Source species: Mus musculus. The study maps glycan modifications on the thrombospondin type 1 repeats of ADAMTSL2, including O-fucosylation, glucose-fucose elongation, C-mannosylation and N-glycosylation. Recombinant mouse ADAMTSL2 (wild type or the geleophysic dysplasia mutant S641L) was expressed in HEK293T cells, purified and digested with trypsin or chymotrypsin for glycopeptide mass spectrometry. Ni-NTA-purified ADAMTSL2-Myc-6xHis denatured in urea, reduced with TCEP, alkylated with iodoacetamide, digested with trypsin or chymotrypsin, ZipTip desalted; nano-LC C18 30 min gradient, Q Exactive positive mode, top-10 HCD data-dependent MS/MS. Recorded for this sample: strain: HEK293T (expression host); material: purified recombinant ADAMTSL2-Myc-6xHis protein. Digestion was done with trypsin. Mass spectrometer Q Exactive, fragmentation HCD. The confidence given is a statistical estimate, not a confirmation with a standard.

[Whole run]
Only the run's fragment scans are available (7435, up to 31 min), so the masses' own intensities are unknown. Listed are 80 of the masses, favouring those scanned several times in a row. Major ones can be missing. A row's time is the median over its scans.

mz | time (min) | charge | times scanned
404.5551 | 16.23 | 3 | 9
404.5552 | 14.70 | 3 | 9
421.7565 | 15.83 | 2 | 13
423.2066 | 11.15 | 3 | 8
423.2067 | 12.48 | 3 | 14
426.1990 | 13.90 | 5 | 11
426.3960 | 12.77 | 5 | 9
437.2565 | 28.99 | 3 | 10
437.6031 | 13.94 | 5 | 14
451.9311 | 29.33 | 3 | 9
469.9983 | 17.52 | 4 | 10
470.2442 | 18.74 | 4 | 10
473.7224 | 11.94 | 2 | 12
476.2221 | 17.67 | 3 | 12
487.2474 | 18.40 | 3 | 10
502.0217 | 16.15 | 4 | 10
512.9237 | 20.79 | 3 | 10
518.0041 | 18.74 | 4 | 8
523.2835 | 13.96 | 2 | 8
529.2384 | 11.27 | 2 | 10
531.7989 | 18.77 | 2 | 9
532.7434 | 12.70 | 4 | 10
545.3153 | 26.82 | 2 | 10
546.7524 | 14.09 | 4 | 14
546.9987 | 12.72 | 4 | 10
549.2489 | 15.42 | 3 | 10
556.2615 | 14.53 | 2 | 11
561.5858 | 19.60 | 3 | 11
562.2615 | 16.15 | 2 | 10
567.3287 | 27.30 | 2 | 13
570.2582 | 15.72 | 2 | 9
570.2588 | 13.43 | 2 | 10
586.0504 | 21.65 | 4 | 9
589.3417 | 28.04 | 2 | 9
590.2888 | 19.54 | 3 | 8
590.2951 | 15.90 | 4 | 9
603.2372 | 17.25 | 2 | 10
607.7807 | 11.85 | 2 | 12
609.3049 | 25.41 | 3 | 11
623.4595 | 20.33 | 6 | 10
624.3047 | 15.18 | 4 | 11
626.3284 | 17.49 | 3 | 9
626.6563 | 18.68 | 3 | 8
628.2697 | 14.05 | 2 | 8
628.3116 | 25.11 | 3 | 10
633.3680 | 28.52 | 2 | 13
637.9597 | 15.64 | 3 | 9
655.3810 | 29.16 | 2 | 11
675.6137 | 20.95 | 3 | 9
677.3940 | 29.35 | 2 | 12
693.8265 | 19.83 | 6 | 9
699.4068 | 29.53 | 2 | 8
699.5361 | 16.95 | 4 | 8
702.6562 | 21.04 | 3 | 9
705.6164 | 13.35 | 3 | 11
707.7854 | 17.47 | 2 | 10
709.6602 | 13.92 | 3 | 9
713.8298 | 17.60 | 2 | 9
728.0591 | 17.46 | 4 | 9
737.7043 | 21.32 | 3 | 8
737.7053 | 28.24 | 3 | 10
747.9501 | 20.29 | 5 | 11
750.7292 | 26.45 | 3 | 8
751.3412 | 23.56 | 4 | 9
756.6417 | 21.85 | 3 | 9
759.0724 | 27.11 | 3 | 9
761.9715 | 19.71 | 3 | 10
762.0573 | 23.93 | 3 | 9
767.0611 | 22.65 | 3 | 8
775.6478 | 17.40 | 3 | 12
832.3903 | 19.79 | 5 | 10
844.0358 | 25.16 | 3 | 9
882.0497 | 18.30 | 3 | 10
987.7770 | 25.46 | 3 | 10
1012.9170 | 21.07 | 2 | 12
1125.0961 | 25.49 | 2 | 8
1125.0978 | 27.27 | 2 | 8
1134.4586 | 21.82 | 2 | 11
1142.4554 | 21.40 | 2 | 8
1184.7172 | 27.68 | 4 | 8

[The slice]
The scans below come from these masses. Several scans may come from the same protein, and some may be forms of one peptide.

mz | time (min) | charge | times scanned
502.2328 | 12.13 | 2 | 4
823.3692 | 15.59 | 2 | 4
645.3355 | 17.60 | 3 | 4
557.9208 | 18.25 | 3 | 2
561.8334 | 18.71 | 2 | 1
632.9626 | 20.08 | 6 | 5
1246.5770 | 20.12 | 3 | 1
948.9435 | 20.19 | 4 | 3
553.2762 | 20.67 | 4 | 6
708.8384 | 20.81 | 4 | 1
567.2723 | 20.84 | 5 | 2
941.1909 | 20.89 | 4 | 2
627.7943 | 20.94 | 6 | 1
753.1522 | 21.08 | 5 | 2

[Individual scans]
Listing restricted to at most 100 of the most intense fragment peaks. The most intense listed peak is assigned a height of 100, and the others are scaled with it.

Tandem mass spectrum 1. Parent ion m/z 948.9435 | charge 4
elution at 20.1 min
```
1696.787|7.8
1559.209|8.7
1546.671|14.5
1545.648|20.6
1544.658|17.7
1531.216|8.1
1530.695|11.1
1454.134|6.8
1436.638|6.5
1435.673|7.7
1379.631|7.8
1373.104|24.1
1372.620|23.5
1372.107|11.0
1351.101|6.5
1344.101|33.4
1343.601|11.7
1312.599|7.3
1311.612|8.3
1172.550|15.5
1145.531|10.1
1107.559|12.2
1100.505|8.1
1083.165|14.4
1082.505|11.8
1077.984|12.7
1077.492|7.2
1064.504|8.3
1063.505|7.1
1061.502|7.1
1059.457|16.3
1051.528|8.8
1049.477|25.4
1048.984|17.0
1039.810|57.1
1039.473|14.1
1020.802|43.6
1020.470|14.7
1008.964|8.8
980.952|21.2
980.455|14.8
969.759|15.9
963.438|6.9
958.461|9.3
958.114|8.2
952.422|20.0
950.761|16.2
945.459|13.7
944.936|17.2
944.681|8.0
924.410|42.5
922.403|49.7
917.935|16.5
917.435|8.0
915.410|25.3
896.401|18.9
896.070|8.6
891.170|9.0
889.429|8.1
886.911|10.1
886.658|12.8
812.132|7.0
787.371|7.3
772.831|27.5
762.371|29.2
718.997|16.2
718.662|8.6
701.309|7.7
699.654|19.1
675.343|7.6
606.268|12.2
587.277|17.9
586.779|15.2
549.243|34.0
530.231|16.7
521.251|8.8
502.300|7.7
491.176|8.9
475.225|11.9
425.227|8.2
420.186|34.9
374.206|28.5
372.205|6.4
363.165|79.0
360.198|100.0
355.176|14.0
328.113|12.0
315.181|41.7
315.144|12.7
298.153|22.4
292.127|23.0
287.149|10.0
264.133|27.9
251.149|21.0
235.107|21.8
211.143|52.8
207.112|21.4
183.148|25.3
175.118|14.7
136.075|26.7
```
Assignments: 175.118: y1 +R, 360.198: y3 +GQ, 475.225: y4 +D, 675.343: y6 +TV, 762.371: y7 +S, 922.403: y8 +C(cam), 1059.457: y9 +H, 530.231: y9²⁺, 1172.550: y10 +L, 586.779: y10²⁺, 1544.658: y13 +PC(cam)D, 772.831: y13²⁺, 980.455: y17²⁺, 1048.984: y18²⁺ +H, 699.654: y18³⁺, 1343.601: y23²⁺, 896.070: y23³⁺, 1020.470: y26³⁺ +PLY, 292.127: b2 +(cam)-AY, 420.186: b3 +Q, 606.268: b4 +W, 1107.559: b8, 1696.787: b13, 917.435: b14²⁺ +H, 915.410: y16-NH3²⁺, 1008.964: b16-NH3²⁺, 264.133: a2, 944.681: precursor-NH3⁴⁺, 328.113: PDD internal, 374.206: PLY internal, 491.176: YPDD internal, 502.300: KPLY internal, 701.309: PLYPDD internal, 136.075: immonium Y, 587.277: y10²⁺ iso1, 896.401: y23³⁺ iso1, 917.935: b14²⁺ iso1, 944.936: precursor-NH3⁴⁺ iso1, 980.952: y17²⁺ iso1, 1020.802: y26³⁺ iso1, 1049.477: y18²⁺ iso1, 1344.101: y23²⁺ iso1, 1545.648: y13 iso1
Top candidate: (cam)-AYQWKPLYPDDYVHISSKPC(cam)DLHC(cam)STVDGQR
Estimated confidence: 50%
Alternatives: AYQWK(cam)PLYPDDYVHISSKPC(cam)DLHC(cam)STVDGQR (15%); AYQWKPLYPDDYVHISSK(cam)PC(cam)DLHC(cam)STVDGQR (5%)
The peaks do not settle the modification site.
From: ADAMTS-like protein 2 (Adamtsl2, Q7TSK7), if the peptide is right

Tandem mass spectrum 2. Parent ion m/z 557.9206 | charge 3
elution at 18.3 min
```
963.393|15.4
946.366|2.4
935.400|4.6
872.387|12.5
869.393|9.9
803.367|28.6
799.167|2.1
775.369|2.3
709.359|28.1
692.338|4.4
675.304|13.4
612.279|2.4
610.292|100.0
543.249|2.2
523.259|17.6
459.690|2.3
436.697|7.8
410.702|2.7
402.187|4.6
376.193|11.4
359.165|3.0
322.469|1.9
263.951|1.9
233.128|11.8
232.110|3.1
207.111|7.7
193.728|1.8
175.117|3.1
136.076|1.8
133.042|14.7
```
Assignments: 175.117: y1 +R, 376.193: y3 +NS, 523.259: y4 +F, 610.292: y5 +S, 709.359: y6 +V, 869.393: y7 +C(cam), 675.304: b5, 803.367: b6 +Q, 402.187: b6²⁺, 963.393: b7 +C(cam), 359.165: y3-NH3, 692.338: y6-NH3, 946.366: b7-NH3, 233.128: a2, 775.369: a6, 935.400: a7, 543.249: REEQ internal, 133.042: immonium C(cam)
Top candidate: (+26)-SFREEQC(cam)VSFNSR
Estimated confidence: 85%
Alternatives: none found
From: ADAMTS-like protein 2 (Adamtsl2, Q7TSK7)

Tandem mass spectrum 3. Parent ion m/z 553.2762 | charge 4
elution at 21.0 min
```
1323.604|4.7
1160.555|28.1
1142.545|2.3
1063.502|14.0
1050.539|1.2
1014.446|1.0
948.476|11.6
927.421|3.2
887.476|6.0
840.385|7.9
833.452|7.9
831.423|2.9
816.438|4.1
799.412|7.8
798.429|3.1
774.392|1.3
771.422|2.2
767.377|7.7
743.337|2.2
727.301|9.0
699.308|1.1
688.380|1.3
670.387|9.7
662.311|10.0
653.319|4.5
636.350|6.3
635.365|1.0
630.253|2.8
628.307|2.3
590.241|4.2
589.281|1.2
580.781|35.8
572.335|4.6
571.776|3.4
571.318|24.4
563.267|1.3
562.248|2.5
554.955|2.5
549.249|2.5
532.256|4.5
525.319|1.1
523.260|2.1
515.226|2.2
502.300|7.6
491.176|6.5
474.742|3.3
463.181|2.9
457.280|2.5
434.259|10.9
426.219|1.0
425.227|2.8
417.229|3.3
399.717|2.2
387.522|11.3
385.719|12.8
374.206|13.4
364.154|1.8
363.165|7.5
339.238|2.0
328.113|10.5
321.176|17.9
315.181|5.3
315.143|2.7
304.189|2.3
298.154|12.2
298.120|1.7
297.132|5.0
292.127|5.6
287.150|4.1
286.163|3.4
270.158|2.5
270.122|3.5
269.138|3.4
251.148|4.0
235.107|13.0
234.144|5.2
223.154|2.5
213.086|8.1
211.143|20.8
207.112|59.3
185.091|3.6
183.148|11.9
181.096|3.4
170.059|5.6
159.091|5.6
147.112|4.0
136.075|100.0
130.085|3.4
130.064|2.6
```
Assignments: 147.112: y1 +K, 234.144: y2 +S, 321.176: y3 +S, 434.259: y4 +I, 571.318: y5 +H, 286.163: y5²⁺, 670.387: y6 +V, 833.452: y7 +Y, 417.229: y7²⁺, 948.476: y8 +D, 474.742: y8²⁺, 1063.502: y9 +D, 532.256: y9²⁺, 1160.555: y10 +P, 580.781: y10²⁺, 387.522: y10³⁺, 662.311: y11²⁺ +Y, 767.377: y13²⁺ +PL, 831.423: y14²⁺ +K, 235.107: b2 +AY, 363.165: b3 +Q, 549.249: b4 +W, 774.392: b6 +KP, 887.476: b7 +L, 1050.539: b8 +Y, 130.085: y1-NH3, 1142.545: y10-H2O, 571.776: y10-H2O²⁺, 207.112: a2, 183.148: PL-CO internal, 185.091: PD-CO internal, 211.143: PL internal, 213.086: PD internal, 223.154: HI-CO internal, 251.148: HI internal, 287.150: QW-CO internal, 292.127: YQ internal, 315.143: QW internal, 315.181: WK internal, 328.113: PDD internal, 339.238: KPL internal, 374.206: PLY internal, 491.176: YPDD internal, 502.300: KPLY internal, 515.226: DYVH internal, 525.319: WKPL internal, 590.241: PDDYV internal, 727.301: PDDYVH internal, 136.075: immonium Y, 159.091: immonium W
Top candidate: AYQWKPLYPDDYVHISSK
Estimated confidence: 99%
Alternatives: none found
From: ADAMTS-like protein 2 (Adamtsl2, Q7TSK7)

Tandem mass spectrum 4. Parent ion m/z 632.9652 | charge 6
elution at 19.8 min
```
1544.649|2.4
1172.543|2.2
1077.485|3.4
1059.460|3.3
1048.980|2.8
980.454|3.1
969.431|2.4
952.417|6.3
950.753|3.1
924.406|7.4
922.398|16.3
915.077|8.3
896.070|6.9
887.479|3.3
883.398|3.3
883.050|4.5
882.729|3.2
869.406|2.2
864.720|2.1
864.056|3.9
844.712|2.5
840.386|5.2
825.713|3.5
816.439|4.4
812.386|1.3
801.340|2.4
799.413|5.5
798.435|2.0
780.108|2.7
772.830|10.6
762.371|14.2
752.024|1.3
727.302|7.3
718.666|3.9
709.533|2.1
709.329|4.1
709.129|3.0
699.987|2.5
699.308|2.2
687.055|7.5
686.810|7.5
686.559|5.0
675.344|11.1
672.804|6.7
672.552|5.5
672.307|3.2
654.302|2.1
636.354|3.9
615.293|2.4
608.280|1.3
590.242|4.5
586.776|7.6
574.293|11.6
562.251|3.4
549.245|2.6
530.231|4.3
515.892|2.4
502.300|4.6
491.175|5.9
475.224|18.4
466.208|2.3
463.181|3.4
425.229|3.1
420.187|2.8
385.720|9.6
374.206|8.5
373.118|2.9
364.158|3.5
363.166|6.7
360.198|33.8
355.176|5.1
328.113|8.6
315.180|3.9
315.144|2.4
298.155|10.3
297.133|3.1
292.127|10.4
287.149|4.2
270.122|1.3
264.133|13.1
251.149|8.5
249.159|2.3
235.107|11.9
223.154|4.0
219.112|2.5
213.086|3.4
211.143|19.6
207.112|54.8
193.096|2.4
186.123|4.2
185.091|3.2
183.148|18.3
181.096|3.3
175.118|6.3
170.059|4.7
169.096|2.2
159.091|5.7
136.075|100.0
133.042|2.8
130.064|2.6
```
Assignments: 175.118: y1 +R, 360.198: y3 +GQ, 475.224: y4 +D, 574.293: y5 +V, 675.344: y6 +T, 762.371: y7 +S, 922.398: y8 +C(cam), 1059.460: y9 +H, 530.231: y9²⁺, 1172.543: y10 +L, 586.776: y10²⁺, 1544.649: y13 +PC(cam)D, 772.830: y13²⁺, 952.417: y16²⁺ +SSK(cam), 1077.485: y18²⁺ +HI, 718.666: y18³⁺, 882.729: y22³⁺, 915.077: y23³⁺ +P, 969.431: y24³⁺ +Y, 235.107: b2 +AY, 363.166: b3 +Q, 549.245: b4 +W, 887.479: b7 +KPL, 980.454: b16-NH3²⁺, 207.112: a2, 183.148: PL-CO internal, 185.091: PD-CO internal, 211.143: PL internal, 213.086: PD internal, 223.154: HI-CO internal, 251.149: HI internal, 264.133: YQ-CO internal, 287.149: QW-CO internal, 292.127: YQ internal, 315.144: QW internal, 315.180: WK internal, 328.113: PDD internal, 373.118: PC(cam)D internal, 374.206: PLY internal, 491.175: YPDD internal, 502.300: KPLY internal, 590.242: PDDYV internal, 727.302: PDDYVH internal, 133.042: immonium C(cam), 136.075: immonium Y, 159.091: immonium W
Top candidate: AYQWKPLYPDDYVHISSK(cam)PC(cam)DLHC(cam)STVDGQR
Estimated confidence: 25%
Alternatives: AYQWKPLYPDDYVH(cam)ISSKPC(cam)DLHC(cam)STVDGQR (15%); AYQWKPLYPD(cam)DYVHISSKPC(cam)DLHC(cam)STVDGQR (10%); AYQWKPLYPDD(cam)YVHISSKPC(cam)DLHC(cam)STVDGQR (10%)
The peaks do not settle the modification site.
From: ADAMTS-like protein 2 (Adamtsl2, Q7TSK7), if the peptide is right

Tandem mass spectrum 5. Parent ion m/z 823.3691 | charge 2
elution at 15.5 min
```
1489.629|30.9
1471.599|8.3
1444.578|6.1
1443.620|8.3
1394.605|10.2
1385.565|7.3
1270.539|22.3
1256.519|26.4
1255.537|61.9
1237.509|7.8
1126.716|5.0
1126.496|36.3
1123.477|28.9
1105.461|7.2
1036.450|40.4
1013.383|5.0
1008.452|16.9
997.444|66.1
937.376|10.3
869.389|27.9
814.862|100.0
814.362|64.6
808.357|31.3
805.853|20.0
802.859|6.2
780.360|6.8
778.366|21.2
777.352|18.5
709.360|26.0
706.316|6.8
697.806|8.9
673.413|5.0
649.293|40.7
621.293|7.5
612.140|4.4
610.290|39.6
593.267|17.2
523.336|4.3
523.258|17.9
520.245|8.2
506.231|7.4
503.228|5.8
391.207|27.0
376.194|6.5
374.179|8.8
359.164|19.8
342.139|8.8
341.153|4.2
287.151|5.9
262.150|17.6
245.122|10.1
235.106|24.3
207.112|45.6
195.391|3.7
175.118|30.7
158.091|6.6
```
Relative to scan 2, the neutral mass is about 26.02 Da lighter. Shared peaks include scan 2's y1, y3, y4, y5, y6 and y7. Moved by the same mass: that scan's b5 to 649.293, b6 to 777.352, b7 to 937.376.
Assignments: 175.118: y1 +R, 262.150: y2 +S, 376.194: y3 +N, 523.258: y4 +F, 610.290: y5 +S, 709.360: y6 +V, 869.389: y7 +C(cam), 997.444: y8 +Q, 1126.496: y9 +E, 1255.537: y10 +E, 706.316: y11²⁺ +R, 235.106: b2 +SF, 391.207: b3 +R, 520.245: b4 +E, 649.293: b5 +E, 777.352: b6 +Q, 937.376: b7 +C(cam), 1036.450: b8 +V, 1123.477: b9 +S, 1270.539: b10 +F, 1471.599: b12 +NS, 158.091: y1-NH3, 245.122: y2-NH3, 359.164: y3-NH3, 506.231: y4-NH3, 593.267: y5-NH3, 1237.509: y10-H2O, 1394.605: y11-NH3, 697.806: y11-NH3²⁺, 374.179: b3-NH3, 503.228: b4-NH3, 1105.461: b9-H2O, 207.112: a2, 621.293: a5, 1008.452: a8, 1443.620: a12, 814.362: precursor-H2O²⁺, 814.862: precursor-NH3²⁺
Top candidate: SFREEQC(cam)VSFNSR
Estimated confidence: 99%
Alternatives: none found
From: ADAMTS-like protein 2 (Adamtsl2, Q7TSK7)

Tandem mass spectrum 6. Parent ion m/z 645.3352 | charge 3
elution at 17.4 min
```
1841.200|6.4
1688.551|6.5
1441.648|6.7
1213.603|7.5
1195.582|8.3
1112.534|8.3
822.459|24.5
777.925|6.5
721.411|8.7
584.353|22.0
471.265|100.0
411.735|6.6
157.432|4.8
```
Assignments: -
Top candidate: none found

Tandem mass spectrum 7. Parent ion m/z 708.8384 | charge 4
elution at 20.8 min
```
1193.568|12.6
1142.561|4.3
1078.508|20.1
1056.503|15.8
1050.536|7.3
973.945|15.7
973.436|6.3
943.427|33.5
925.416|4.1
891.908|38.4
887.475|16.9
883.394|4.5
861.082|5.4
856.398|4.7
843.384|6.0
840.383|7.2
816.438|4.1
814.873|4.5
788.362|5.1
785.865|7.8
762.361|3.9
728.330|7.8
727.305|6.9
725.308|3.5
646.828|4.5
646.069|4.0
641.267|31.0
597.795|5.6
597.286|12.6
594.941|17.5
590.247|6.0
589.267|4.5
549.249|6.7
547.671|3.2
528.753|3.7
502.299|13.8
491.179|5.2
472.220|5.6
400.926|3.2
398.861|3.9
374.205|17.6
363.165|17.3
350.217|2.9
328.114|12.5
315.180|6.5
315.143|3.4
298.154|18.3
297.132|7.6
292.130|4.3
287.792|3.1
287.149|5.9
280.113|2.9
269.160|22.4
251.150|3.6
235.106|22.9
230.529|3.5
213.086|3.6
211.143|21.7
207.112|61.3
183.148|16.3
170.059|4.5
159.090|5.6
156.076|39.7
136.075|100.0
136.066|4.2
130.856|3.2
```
Compared with scan 3, the neutral mass is about 622.25 Da heavier. Recurring here: scan 3's b2, b3, b4, b7 and b8. Moved by the same mass, divided by the ion's charge: scan 3's y2 to 856.398 (y7 here), y3 to 943.427 (y8 here), y4 to 1056.503 (y9 here), y5 to 1193.568 (y10 here), y5²⁺ to 597.286 (y10²⁺ here).
Assignments: 156.076: y1 +H, 269.160: y2 +L, 641.267: y5 +PC(cam)D, 856.398: y7 +SK, 943.427: y8 +S, 472.220: y8²⁺, 315.143: y8³⁺, 1056.503: y9 +I, 528.753: y9²⁺, 1193.568: y10 +H, 597.286: y10²⁺, 646.828: y11²⁺ +V, 785.865: y13²⁺ +DY, 843.384: y14²⁺ +D, 891.908: y15²⁺ +P, 594.941: y15³⁺, 973.436: y16²⁺ +Y, 1078.508: y18²⁺ +PL, 1142.561: y19²⁺ +K, 235.106: b2 +AY, 363.165: b3 +Q, 549.249: b4 +W, 887.475: b7 +KPL, 1050.536: b8 +Y, 251.150: y2-H2O, 925.416: y8-H2O, 883.394: y15-NH3²⁺, 207.112: a2, 183.148: PL-CO internal, 211.143: PL internal, 213.086: PD internal, 292.130: YQ internal, 315.180: WK internal, 328.114: PDD internal, 350.217: VHI internal, 374.205: PLY internal, 491.179: YPDD internal, 502.299: KPLY internal, 590.247: PDDYV internal, 727.305: PDDYVH internal, 136.075: immonium Y, 159.090: immonium W
Top candidate: AYQWKPLYPDDYVHISSKPC(cam)DLH
Estimated confidence: 99%
Alternatives: none found
From: ADAMTS-like protein 2 (Adamtsl2, Q7TSK7)

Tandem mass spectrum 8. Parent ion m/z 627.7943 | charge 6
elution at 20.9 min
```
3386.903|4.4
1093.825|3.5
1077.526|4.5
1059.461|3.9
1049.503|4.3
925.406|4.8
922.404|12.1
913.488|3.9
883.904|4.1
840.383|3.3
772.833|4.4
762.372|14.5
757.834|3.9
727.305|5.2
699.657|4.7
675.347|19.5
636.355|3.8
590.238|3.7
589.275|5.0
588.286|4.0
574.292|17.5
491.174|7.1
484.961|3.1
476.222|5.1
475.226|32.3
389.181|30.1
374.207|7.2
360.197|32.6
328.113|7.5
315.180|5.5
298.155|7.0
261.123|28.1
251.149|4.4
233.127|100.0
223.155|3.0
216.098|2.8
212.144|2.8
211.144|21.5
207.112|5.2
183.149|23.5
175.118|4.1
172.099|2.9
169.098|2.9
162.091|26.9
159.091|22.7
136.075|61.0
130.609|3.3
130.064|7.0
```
Assignments: 175.118: y1 +R, 360.197: y3 +GQ, 475.226: y4 +D, 574.292: y5 +V, 675.347: y6 +T, 762.372: y7 +S, 922.404: y8 +C(cam), 1059.461: y9 +H, 772.833: y13²⁺, 699.657: y18³⁺, 261.123: b2 +(+26)-AY, 389.181: b3 +Q, 913.488: b7, 233.127: a2, 183.149: PL-CO internal, 211.144: PL internal, 223.155: HI-CO internal, 251.149: HI internal, 315.180: WK internal, 328.113: PDD internal, 374.207: PLY internal, 491.174: YPDD internal, 727.305: PDDYVH internal, 136.075: immonium Y, 159.091: immonium W
Top candidate: (+26)-AYQWKPLYPDDYVHISSKPC(cam)DLHC(cam)STVDGQR
Estimated confidence: 40%
Alternatives: none found
From: ADAMTS-like protein 2 (Adamtsl2, Q7TSK7), if the peptide is right

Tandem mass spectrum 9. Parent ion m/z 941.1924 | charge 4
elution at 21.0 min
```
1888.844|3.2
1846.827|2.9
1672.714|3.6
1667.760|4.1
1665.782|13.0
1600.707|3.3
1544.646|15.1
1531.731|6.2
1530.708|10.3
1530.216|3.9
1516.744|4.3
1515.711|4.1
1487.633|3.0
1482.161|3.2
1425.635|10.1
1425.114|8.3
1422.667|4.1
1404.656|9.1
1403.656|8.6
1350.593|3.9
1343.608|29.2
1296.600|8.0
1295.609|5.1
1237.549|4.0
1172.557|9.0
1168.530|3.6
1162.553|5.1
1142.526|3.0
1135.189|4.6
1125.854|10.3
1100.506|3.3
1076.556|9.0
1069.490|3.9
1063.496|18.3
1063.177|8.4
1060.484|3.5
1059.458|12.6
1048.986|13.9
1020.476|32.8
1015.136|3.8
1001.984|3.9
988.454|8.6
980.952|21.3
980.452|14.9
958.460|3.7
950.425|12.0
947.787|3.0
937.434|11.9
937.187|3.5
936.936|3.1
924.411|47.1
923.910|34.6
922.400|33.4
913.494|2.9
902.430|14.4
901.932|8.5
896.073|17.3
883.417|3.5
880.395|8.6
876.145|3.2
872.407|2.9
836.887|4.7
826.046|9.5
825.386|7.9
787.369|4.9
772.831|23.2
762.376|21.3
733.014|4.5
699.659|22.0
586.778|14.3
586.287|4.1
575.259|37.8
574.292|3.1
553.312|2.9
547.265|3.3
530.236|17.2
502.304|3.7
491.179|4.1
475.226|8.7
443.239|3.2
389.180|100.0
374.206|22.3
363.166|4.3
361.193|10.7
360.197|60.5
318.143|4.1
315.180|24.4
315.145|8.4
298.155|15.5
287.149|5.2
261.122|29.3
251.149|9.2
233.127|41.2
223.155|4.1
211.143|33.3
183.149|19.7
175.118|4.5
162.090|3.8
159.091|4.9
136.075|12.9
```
Assignments: 175.118: y1 +R, 360.197: y3 +GQ, 475.226: y4 +D, 574.292: y5 +V, 762.376: y7 +ST, 922.400: y8 +C(cam), 1059.458: y9 +H, 530.236: y9²⁺, 1172.557: y10 +L, 586.778: y10²⁺, 1544.646: y13 +PC(cam)D, 772.831: y13²⁺, 836.887: y14²⁺ +K, 880.395: y15²⁺ +S, 1846.827: y16 +S, 923.910: y16²⁺, 980.452: y17²⁺ +I, 1048.986: y18²⁺ +H, 699.659: y18³⁺, 1237.549: y21²⁺ +DYV, 825.386: y21³⁺, 1343.608: y23²⁺ +PD, 896.073: y23³⁺, 1425.114: y24²⁺ +Y, 950.425: y24³⁺, 1530.216: y26²⁺ +PL, 1020.476: y26³⁺, 1063.177: y27³⁺ +K, 261.122: b2 +(+26)-AY, 389.180: b3 +Q, 575.259: b4 +W, 913.494: b7 +KPL, 1076.556: b8 +Y, 1403.656: b11 +PDD, 1665.782: b13 +YV, 901.932: b14²⁺ +H, 958.460: b15²⁺ +I, 1001.984: b16²⁺ +S, 1295.609: b21²⁺, 1063.496: b26³⁺, 233.127: a2, 361.193: a3, 547.265: a4, 936.936: precursor-NH3⁴⁺, 183.149: PL-CO internal, 211.143: PL internal, 223.155: HI-CO internal, 251.149: HI internal, 287.149: QW-CO internal, 315.145: QW internal, 315.180: WK internal, 374.206: PLY internal, 443.239: QWK internal, 491.179: YPDD internal, 502.304: KPLY internal, 586.287: PLYPD internal, 136.075: immonium Y, 159.091: immonium W, 902.430: b14²⁺ iso1, 924.411: y16²⁺ iso1, 937.187: precursor-NH3⁴⁺ iso1, 937.434: precursor-NH3⁴⁺ iso2, 980.952: y17²⁺ iso1, 1404.656: b11 iso1, 1530.708: y26²⁺ iso1
Top candidate: (+26)-AYQWKPLYPDDYVHISSKPC(cam)DLHC(cam)STVDGQR
Estimated confidence: 90%
Alternatives: none found
From: ADAMTS-like protein 2 (Adamtsl2, Q7TSK7)

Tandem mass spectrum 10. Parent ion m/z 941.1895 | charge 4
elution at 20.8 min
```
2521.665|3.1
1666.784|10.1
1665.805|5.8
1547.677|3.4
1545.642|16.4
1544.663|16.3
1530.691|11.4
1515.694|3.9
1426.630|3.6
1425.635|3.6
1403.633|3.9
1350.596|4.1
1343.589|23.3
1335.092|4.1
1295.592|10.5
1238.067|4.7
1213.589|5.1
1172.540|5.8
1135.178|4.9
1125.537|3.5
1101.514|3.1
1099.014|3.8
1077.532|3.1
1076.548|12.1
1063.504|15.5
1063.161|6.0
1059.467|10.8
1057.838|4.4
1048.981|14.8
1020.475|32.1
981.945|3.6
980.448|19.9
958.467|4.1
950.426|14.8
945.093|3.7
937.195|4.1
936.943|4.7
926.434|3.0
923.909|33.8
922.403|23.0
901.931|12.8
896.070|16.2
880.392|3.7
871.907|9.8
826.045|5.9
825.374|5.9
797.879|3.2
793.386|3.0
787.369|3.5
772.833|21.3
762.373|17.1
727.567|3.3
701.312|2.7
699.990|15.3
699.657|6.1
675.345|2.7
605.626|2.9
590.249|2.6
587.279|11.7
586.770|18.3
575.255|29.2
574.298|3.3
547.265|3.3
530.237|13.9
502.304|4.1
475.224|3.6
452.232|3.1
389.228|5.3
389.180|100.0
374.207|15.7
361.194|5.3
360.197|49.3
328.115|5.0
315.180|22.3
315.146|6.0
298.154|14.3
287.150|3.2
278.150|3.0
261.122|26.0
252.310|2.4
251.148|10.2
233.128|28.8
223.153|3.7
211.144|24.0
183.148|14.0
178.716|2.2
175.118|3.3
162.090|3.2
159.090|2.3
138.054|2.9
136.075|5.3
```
The same precursor as scan 9 and at about the same time. Shared peaks include that scan's y18²⁺, y18³⁺, y21³⁺, y23²⁺, y23³⁺, y24³⁺, y26³⁺ and y27³⁺.
Assignments: 175.118: y1 +R, 360.197: y3 +GQ, 475.224: y4 +D, 574.298: y5 +V, 675.345: y6 +T, 762.373: y7 +S, 922.403: y8 +C(cam), 1059.467: y9 +H, 530.237: y9²⁺, 1172.540: y10 +L, 586.770: y10²⁺, 1544.663: y13 +PC(cam)D, 772.833: y13²⁺, 880.392: y15²⁺ +SK, 923.909: y16²⁺ +S, 980.448: y17²⁺ +I, 1048.981: y18²⁺ +H, 699.657: y18³⁺, 825.374: y21³⁺ +DYV, 1343.589: y23²⁺ +PD, 896.070: y23³⁺, 950.426: y24³⁺ +Y, 1020.475: y26³⁺ +PL, 1063.161: y27³⁺ +K, 261.122: b2 +(+26)-AY, 389.180: b3 +Q, 575.255: b4 +W, 1076.548: b8, 1665.805: b13, 901.931: b14²⁺ +H, 958.467: b15²⁺ +I, 1295.592: b21²⁺, 1063.504: b26³⁺, 1335.092: y23-NH3²⁺, 233.128: a2, 361.194: a3, 547.265: a4, 936.943: precursor-NH3⁴⁺, 183.148: PL-CO internal, 211.144: PL internal, 223.153: HI-CO internal, 251.148: HI internal, 287.150: QW-CO internal, 315.146: QW internal, 315.180: WK internal, 328.115: PDD internal, 374.207: PLY internal, 502.304: KPLY internal, 701.312: PLYPDD internal, 136.075: immonium Y, 159.090: immonium W, 937.195: precursor-NH3⁴⁺ iso1
Top candidate: (+26)-AYQWKPLYPDDYVHISSKPC(cam)DLHC(cam)STVDGQR
Estimated confidence: 85%
Alternatives: none found
From: ADAMTS-like protein 2 (Adamtsl2, Q7TSK7)

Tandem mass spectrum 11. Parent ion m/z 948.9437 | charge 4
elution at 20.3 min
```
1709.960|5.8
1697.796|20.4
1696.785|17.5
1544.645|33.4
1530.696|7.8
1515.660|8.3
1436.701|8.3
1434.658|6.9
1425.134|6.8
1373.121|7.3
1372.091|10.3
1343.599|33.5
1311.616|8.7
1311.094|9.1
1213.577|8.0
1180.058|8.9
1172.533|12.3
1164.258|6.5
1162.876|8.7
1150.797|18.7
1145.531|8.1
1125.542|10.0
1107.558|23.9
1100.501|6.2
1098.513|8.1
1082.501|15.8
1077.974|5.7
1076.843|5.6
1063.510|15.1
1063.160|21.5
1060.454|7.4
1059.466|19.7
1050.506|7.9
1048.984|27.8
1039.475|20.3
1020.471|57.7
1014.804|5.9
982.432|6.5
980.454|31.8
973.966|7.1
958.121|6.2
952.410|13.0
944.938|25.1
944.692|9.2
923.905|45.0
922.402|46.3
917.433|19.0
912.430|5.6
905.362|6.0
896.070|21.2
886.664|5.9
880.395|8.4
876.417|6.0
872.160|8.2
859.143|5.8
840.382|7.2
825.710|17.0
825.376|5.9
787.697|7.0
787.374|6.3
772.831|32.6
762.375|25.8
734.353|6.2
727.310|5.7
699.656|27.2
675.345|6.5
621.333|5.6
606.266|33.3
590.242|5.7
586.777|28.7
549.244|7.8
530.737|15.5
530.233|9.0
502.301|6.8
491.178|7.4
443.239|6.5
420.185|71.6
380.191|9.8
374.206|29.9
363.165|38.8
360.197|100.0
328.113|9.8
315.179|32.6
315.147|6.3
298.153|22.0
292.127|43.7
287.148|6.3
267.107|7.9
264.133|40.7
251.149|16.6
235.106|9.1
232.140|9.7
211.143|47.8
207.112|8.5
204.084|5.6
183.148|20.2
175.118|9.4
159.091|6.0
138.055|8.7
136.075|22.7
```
Against scan 9, this peptide measures about 31.01 Da heavier. Recurring here: scan 9's y18²⁺, y18³⁺, y21³⁺, y23²⁺, y23³⁺, y24²⁺, y26³⁺ and y27³⁺. Shifted by that mass: that scan's b2 to 292.127, b3 to 420.185, b4 to 606.266, b8 to 1107.558, b11 to 1434.658.
Assignments: 175.118: y1 +R, 360.197: y3 +GQ, 675.345: y6 +TVD, 762.375: y7 +S, 922.402: y8 +C(cam), 1059.466: y9 +H, 530.233: y9²⁺, 1172.533: y10 +L, 586.777: y10²⁺, 1544.645: y13 +PC(cam)D, 772.831: y13²⁺, 880.395: y15²⁺ +SK, 923.905: y16²⁺ +S, 980.454: y17²⁺ +I, 1048.984: y18²⁺ +H, 699.656: y18³⁺, 1098.513: y19²⁺ +V, 1180.058: y20²⁺ +Y, 825.376: y21³⁺ +D, 1343.599: y23²⁺ +PD, 896.070: y23³⁺, 1425.134: y24²⁺ +Y, 1020.471: y26³⁺ +PL, 1063.160: y27³⁺ +K, 292.127: b2 +(cam)-AY, 420.185: b3 +Q, 606.266: b4 +W, 734.353: b5 +K, 1107.558: b8 +PLY, 1434.658: b11 +PDD, 1696.785: b13 +YV, 917.433: b14²⁺ +H, 973.966: b15²⁺ +I, 1311.094: b21²⁺, 905.362: y8-NH3, 840.382: b13-NH3²⁺, 264.133: a2, 944.692: precursor-NH3⁴⁺, 183.148: PL-CO internal, 211.143: PL internal, 251.149: HI internal, 315.179: WK internal, 328.113: PDD internal, 374.206: PLY internal, 443.239: QWK internal, 491.178: YPDD internal, 502.301: KPLY internal, 590.242: PDDYV internal, 136.075: immonium Y, 159.091: immonium W, 825.710: y21³⁺ iso1, 944.938: precursor-NH3⁴⁺ iso1, 1697.796: b13 iso1
Top candidate: (cam)-AYQWKPLYPDDYVHISSKPC(cam)DLHC(cam)STVDGQR
Estimated confidence: 50%
Alternatives: AYQWK(cam)PLYPDDYVHISSKPC(cam)DLHC(cam)STVDGQR (15%)
The peaks do not settle the modification site.
From: ADAMTS-like protein 2 (Adamtsl2, Q7TSK7), if the peptide is right

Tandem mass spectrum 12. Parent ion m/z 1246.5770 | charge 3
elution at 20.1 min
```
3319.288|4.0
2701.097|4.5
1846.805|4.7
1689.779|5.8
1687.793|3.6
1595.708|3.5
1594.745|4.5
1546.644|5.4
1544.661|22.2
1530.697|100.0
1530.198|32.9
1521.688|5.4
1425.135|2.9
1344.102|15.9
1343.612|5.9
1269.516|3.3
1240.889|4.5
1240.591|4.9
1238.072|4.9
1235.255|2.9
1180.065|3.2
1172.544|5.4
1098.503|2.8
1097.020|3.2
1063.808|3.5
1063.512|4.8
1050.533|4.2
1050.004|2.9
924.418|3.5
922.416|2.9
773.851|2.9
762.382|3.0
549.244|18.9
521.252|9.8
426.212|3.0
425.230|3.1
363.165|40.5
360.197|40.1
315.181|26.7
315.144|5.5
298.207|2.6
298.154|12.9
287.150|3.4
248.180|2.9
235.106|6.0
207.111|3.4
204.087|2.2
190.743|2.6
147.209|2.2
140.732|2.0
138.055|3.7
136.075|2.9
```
Assignments: 360.197: y3 +GQR, 762.382: y7, 922.416: y8 +C(cam), 1172.544: y10 +LH, 1544.661: y13 +PC(cam)D, 1846.805: y16 +SSK, 1098.503: y19²⁺ +VHI, 1180.065: y20²⁺ +Y, 1343.612: y23²⁺ +PDD, 1425.135: y24²⁺ +Y, 1530.198: y26²⁺ +PL, 235.106: b2 +AY, 363.165: b3 +Q, 549.244: b4 +W, 1050.533: b8, 1521.688: y26-NH3²⁺, 207.111: a2, 521.252: a4, 287.150: QW-CO internal, 315.144: QW internal, 315.181: WK internal, 136.075: immonium Y, 1344.102: y23²⁺ iso1, 1530.697: y26²⁺ iso1
Top candidate: AYQWKPLYPDDYVHISSKPC(cam)DLHC(cam)STVDGQR isolated at M+2
Estimated confidence: 90%
Alternatives: none found
From: ADAMTS-like protein 2 (Adamtsl2, Q7TSK7)

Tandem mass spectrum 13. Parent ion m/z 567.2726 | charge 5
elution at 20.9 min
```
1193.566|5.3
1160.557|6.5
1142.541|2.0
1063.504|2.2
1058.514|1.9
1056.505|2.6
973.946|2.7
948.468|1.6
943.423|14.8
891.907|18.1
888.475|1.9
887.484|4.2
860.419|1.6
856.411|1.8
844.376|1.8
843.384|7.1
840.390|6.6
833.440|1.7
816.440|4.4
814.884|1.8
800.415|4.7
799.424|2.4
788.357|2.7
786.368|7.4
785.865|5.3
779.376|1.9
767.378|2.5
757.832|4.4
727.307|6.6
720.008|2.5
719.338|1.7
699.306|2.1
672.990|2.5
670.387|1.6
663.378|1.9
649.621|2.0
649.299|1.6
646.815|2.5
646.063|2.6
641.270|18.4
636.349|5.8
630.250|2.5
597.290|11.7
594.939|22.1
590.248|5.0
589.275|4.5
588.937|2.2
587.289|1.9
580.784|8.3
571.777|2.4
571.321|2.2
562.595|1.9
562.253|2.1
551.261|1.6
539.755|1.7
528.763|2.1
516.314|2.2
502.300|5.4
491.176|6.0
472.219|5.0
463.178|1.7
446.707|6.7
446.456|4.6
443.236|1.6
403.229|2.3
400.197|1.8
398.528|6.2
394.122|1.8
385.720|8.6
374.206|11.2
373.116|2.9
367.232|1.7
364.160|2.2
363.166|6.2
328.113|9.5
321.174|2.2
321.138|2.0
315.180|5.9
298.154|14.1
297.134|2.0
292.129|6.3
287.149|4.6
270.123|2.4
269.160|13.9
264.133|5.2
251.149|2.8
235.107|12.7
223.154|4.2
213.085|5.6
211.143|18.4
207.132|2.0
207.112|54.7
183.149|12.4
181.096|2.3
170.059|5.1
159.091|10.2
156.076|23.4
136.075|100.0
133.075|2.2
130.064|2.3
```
The same neutral mass as scan 7, in a different charge state and at about the same time. The peaks in common include that scan's y10, y10²⁺, y11²⁺, y13²⁺, y14²⁺, y15²⁺, y15³⁺ and y19²⁺.
Assignments: 156.076: y1 +H, 269.160: y2 +L, 641.270: y5 +PC(cam)D, 321.138: y5²⁺, 943.423: y8 +SSK, 472.219: y8²⁺, 1056.505: y9 +I, 528.763: y9²⁺, 1193.566: y10 +H, 597.290: y10²⁺, 398.528: y10³⁺, 646.815: y11²⁺ +V, 785.865: y13²⁺ +DY, 843.384: y14²⁺ +D, 562.595: y14³⁺, 891.907: y15²⁺ +P, 594.939: y15³⁺, 649.299: y16³⁺ +Y, 719.338: y18³⁺ +PL, 1142.541: y19²⁺ +K, 235.107: b2 +AY, 363.166: b3 +Q, 887.484: b7, 251.149: y2-H2O, 207.112: a2, 183.149: PL-CO internal, 211.143: PL internal, 213.085: PD internal, 264.133: YQ-CO internal, 292.129: YQ internal, 315.180: WK internal, 328.113: PDD internal, 373.116: PC(cam)D internal, 374.206: PLY internal, 394.122: DDY internal, 400.197: YVH internal, 443.236: QWK internal, 491.176: YPDD internal, 502.300: KPLY internal, 590.248: PDDYV internal, 727.307: PDDYVH internal, 136.075: immonium Y, 159.091: immonium W, 786.368: y13²⁺ iso1
Top candidate: AYQWKPLYPDDYVHISSKPC(cam)DLH
Estimated confidence: 99%
Alternatives: none found
From: ADAMTS-like protein 2 (Adamtsl2, Q7TSK7)

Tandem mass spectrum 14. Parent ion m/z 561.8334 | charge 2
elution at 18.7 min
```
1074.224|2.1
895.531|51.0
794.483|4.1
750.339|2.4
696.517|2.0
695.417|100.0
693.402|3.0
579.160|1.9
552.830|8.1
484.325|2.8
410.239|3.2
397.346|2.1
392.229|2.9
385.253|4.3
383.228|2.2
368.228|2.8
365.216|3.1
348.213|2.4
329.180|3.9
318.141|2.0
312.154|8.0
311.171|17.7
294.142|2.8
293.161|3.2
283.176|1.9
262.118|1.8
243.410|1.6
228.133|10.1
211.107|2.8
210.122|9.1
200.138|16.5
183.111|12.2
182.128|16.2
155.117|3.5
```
Assignments: 794.483: y7, 895.531: y8 +T, 228.133: b2 +LN, 329.180: b3 +T, 210.122: b2-H2O, 211.107: b2-NH3, 311.171: b3-H2O, 312.154: b3-NH3, 200.138: a2, 552.830: precursor-H2O²⁺
Top candidate: LNTGILNKHL
Estimated confidence: 25%
Alternatives: none found
From: DNA topoisomerase 1 (Top1, Q04750), if the peptide is right

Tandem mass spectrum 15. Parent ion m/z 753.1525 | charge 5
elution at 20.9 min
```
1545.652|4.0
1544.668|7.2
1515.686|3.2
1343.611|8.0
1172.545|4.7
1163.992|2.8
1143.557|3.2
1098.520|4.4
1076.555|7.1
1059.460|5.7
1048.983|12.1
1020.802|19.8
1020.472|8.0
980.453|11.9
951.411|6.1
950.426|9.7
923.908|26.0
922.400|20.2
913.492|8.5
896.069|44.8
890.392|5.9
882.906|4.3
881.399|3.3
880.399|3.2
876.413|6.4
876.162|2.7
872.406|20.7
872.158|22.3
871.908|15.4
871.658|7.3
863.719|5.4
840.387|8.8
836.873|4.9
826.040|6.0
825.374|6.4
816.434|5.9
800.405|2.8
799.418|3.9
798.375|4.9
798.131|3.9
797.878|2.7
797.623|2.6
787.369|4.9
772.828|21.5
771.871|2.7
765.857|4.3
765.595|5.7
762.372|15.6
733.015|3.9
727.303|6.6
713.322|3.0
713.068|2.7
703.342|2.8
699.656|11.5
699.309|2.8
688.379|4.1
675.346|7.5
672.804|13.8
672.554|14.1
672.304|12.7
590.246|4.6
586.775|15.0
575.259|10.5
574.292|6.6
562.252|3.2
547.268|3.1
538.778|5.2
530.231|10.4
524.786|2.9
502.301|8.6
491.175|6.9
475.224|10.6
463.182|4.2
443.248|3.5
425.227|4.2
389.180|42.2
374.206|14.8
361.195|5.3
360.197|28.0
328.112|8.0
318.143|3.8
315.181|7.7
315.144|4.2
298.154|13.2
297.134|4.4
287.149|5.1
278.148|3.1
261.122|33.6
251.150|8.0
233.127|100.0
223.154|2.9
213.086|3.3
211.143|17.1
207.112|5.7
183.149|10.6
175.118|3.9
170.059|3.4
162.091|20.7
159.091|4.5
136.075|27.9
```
The same neutral mass as scan 10, in a different charge state and at about the same time. The peaks in common include scan 10's y17²⁺, y18²⁺, y18³⁺, y21³⁺, y23²⁺, y23³⁺, y24³⁺ and y26³⁺.
Assignments: 175.118: y1 +R, 360.197: y3 +GQ, 475.224: y4 +D, 574.292: y5 +V, 675.346: y6 +T, 762.372: y7 +S, 922.400: y8 +C(cam), 1059.460: y9 +H, 530.231: y9²⁺, 1172.545: y10 +L, 586.775: y10²⁺, 1544.668: y13 +PC(cam)D, 772.828: y13²⁺, 836.873: y14²⁺ +K, 880.399: y15²⁺ +S, 923.908: y16²⁺ +S, 980.453: y17²⁺ +I, 1048.983: y18²⁺ +H, 699.656: y18³⁺, 1098.520: y19²⁺ +V, 825.374: y21³⁺ +DY, 863.719: y22³⁺ +D, 1343.611: y23²⁺ +P, 896.069: y23³⁺, 950.426: y24³⁺ +Y, 1020.472: y26³⁺ +PL, 261.122: b2 +(+26)-AY, 389.180: b3 +Q, 575.259: b4 +W, 800.405: b6 +KP, 913.492: b7 +L, 1076.555: b8 +Y, 538.778: b8²⁺, 233.127: a2, 547.268: a4, 183.149: PL-CO internal, 211.143: PL internal, 213.086: PD internal, 223.154: HI-CO internal, 251.150: HI internal, 287.149: QW-CO internal, 315.144: QW internal, 315.181: WK internal, 328.112: PDD internal, 374.206: PLY internal, 491.175: YPDD internal, 502.301: KPLY internal, 590.246: PDDYV internal, 727.303: PDDYVH internal, 136.075: immonium Y, 159.091: immonium W, 1020.802: y26³⁺ iso1
Top candidate: (+26)-AYQWKPLYPDDYVHISSKPC(cam)DLHC(cam)STVDGQR
Estimated confidence: 85%
Alternatives: none found
From: ADAMTS-like protein 2 (Adamtsl2, Q7TSK7)

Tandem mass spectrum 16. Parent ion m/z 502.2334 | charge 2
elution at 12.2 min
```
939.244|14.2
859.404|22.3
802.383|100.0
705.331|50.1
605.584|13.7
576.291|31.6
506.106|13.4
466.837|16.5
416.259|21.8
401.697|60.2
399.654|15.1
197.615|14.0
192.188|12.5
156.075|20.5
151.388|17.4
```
Assignments: 705.331: y6, 802.383: y7 +P, 859.404: y8 +G
Top candidate: GSGPTIEEVD
Estimated confidence: 65%
Alternatives: none found
From: Heat shock 70 kDa protein 1A (Hspa1a, Q61696) (or a close relative), if the peptide is right

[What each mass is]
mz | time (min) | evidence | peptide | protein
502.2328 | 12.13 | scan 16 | GSGPTIEEVD (uncertain) | Hspa1a (or a close relative), if the peptide is right
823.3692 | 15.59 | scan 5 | SFREEQC(cam)VSFNSR | Adamtsl2
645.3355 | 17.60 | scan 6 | unknown | -
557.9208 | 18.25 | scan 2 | (+26)-SFREEQC(cam)VSFNSR | Adamtsl2
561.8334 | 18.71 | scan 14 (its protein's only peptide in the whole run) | LNTGILNKHL (only a guess) | Top1, if the peptide is right (rests on one peptide)
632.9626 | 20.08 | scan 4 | AYQWKPLYPDDYVHISSK(cam)PC(cam)DLHC(cam)STVDGQR (only a guess) | Adamtsl2, if the peptide is right
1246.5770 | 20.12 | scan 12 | AYQWKPLYPDDYVHISSKPC(cam)DLHC(cam)STVDGQR isolated at M+2 | Adamtsl2
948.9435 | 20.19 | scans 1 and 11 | (cam)-AYQWKPLYPDDYVHISSKPC(cam)DLHC(cam)STVDGQR (uncertain) | Adamtsl2, if the peptide is right
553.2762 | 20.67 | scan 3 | AYQWKPLYPDDYVHISSK | Adamtsl2
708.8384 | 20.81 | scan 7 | AYQWKPLYPDDYVHISSKPC(cam)DLH | Adamtsl2
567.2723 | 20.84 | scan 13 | AYQWKPLYPDDYVHISSKPC(cam)DLH | Adamtsl2
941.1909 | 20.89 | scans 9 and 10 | (+26)-AYQWKPLYPDDYVHISSKPC(cam)DLHC(cam)STVDGQR | Adamtsl2
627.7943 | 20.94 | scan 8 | (+26)-AYQWKPLYPDDYVHISSKPC(cam)DLHC(cam)STVDGQR (only a guess) | Adamtsl2, if the peptide is right
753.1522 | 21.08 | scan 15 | (+26)-AYQWKPLYPDDYVHISSKPC(cam)DLHC(cam)STVDGQR | Adamtsl2

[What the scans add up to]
- Scans 2, 3, 5, 7, 9, 10, 12, 13 and 15: 4 peptides of ADAMTS-like protein 2 (Adamtsl2, Q7TSK7). These scans cover residues 111-123 and 129-159 of its 957 residues. Scans 1, 4, 8 and 11 may belong here too.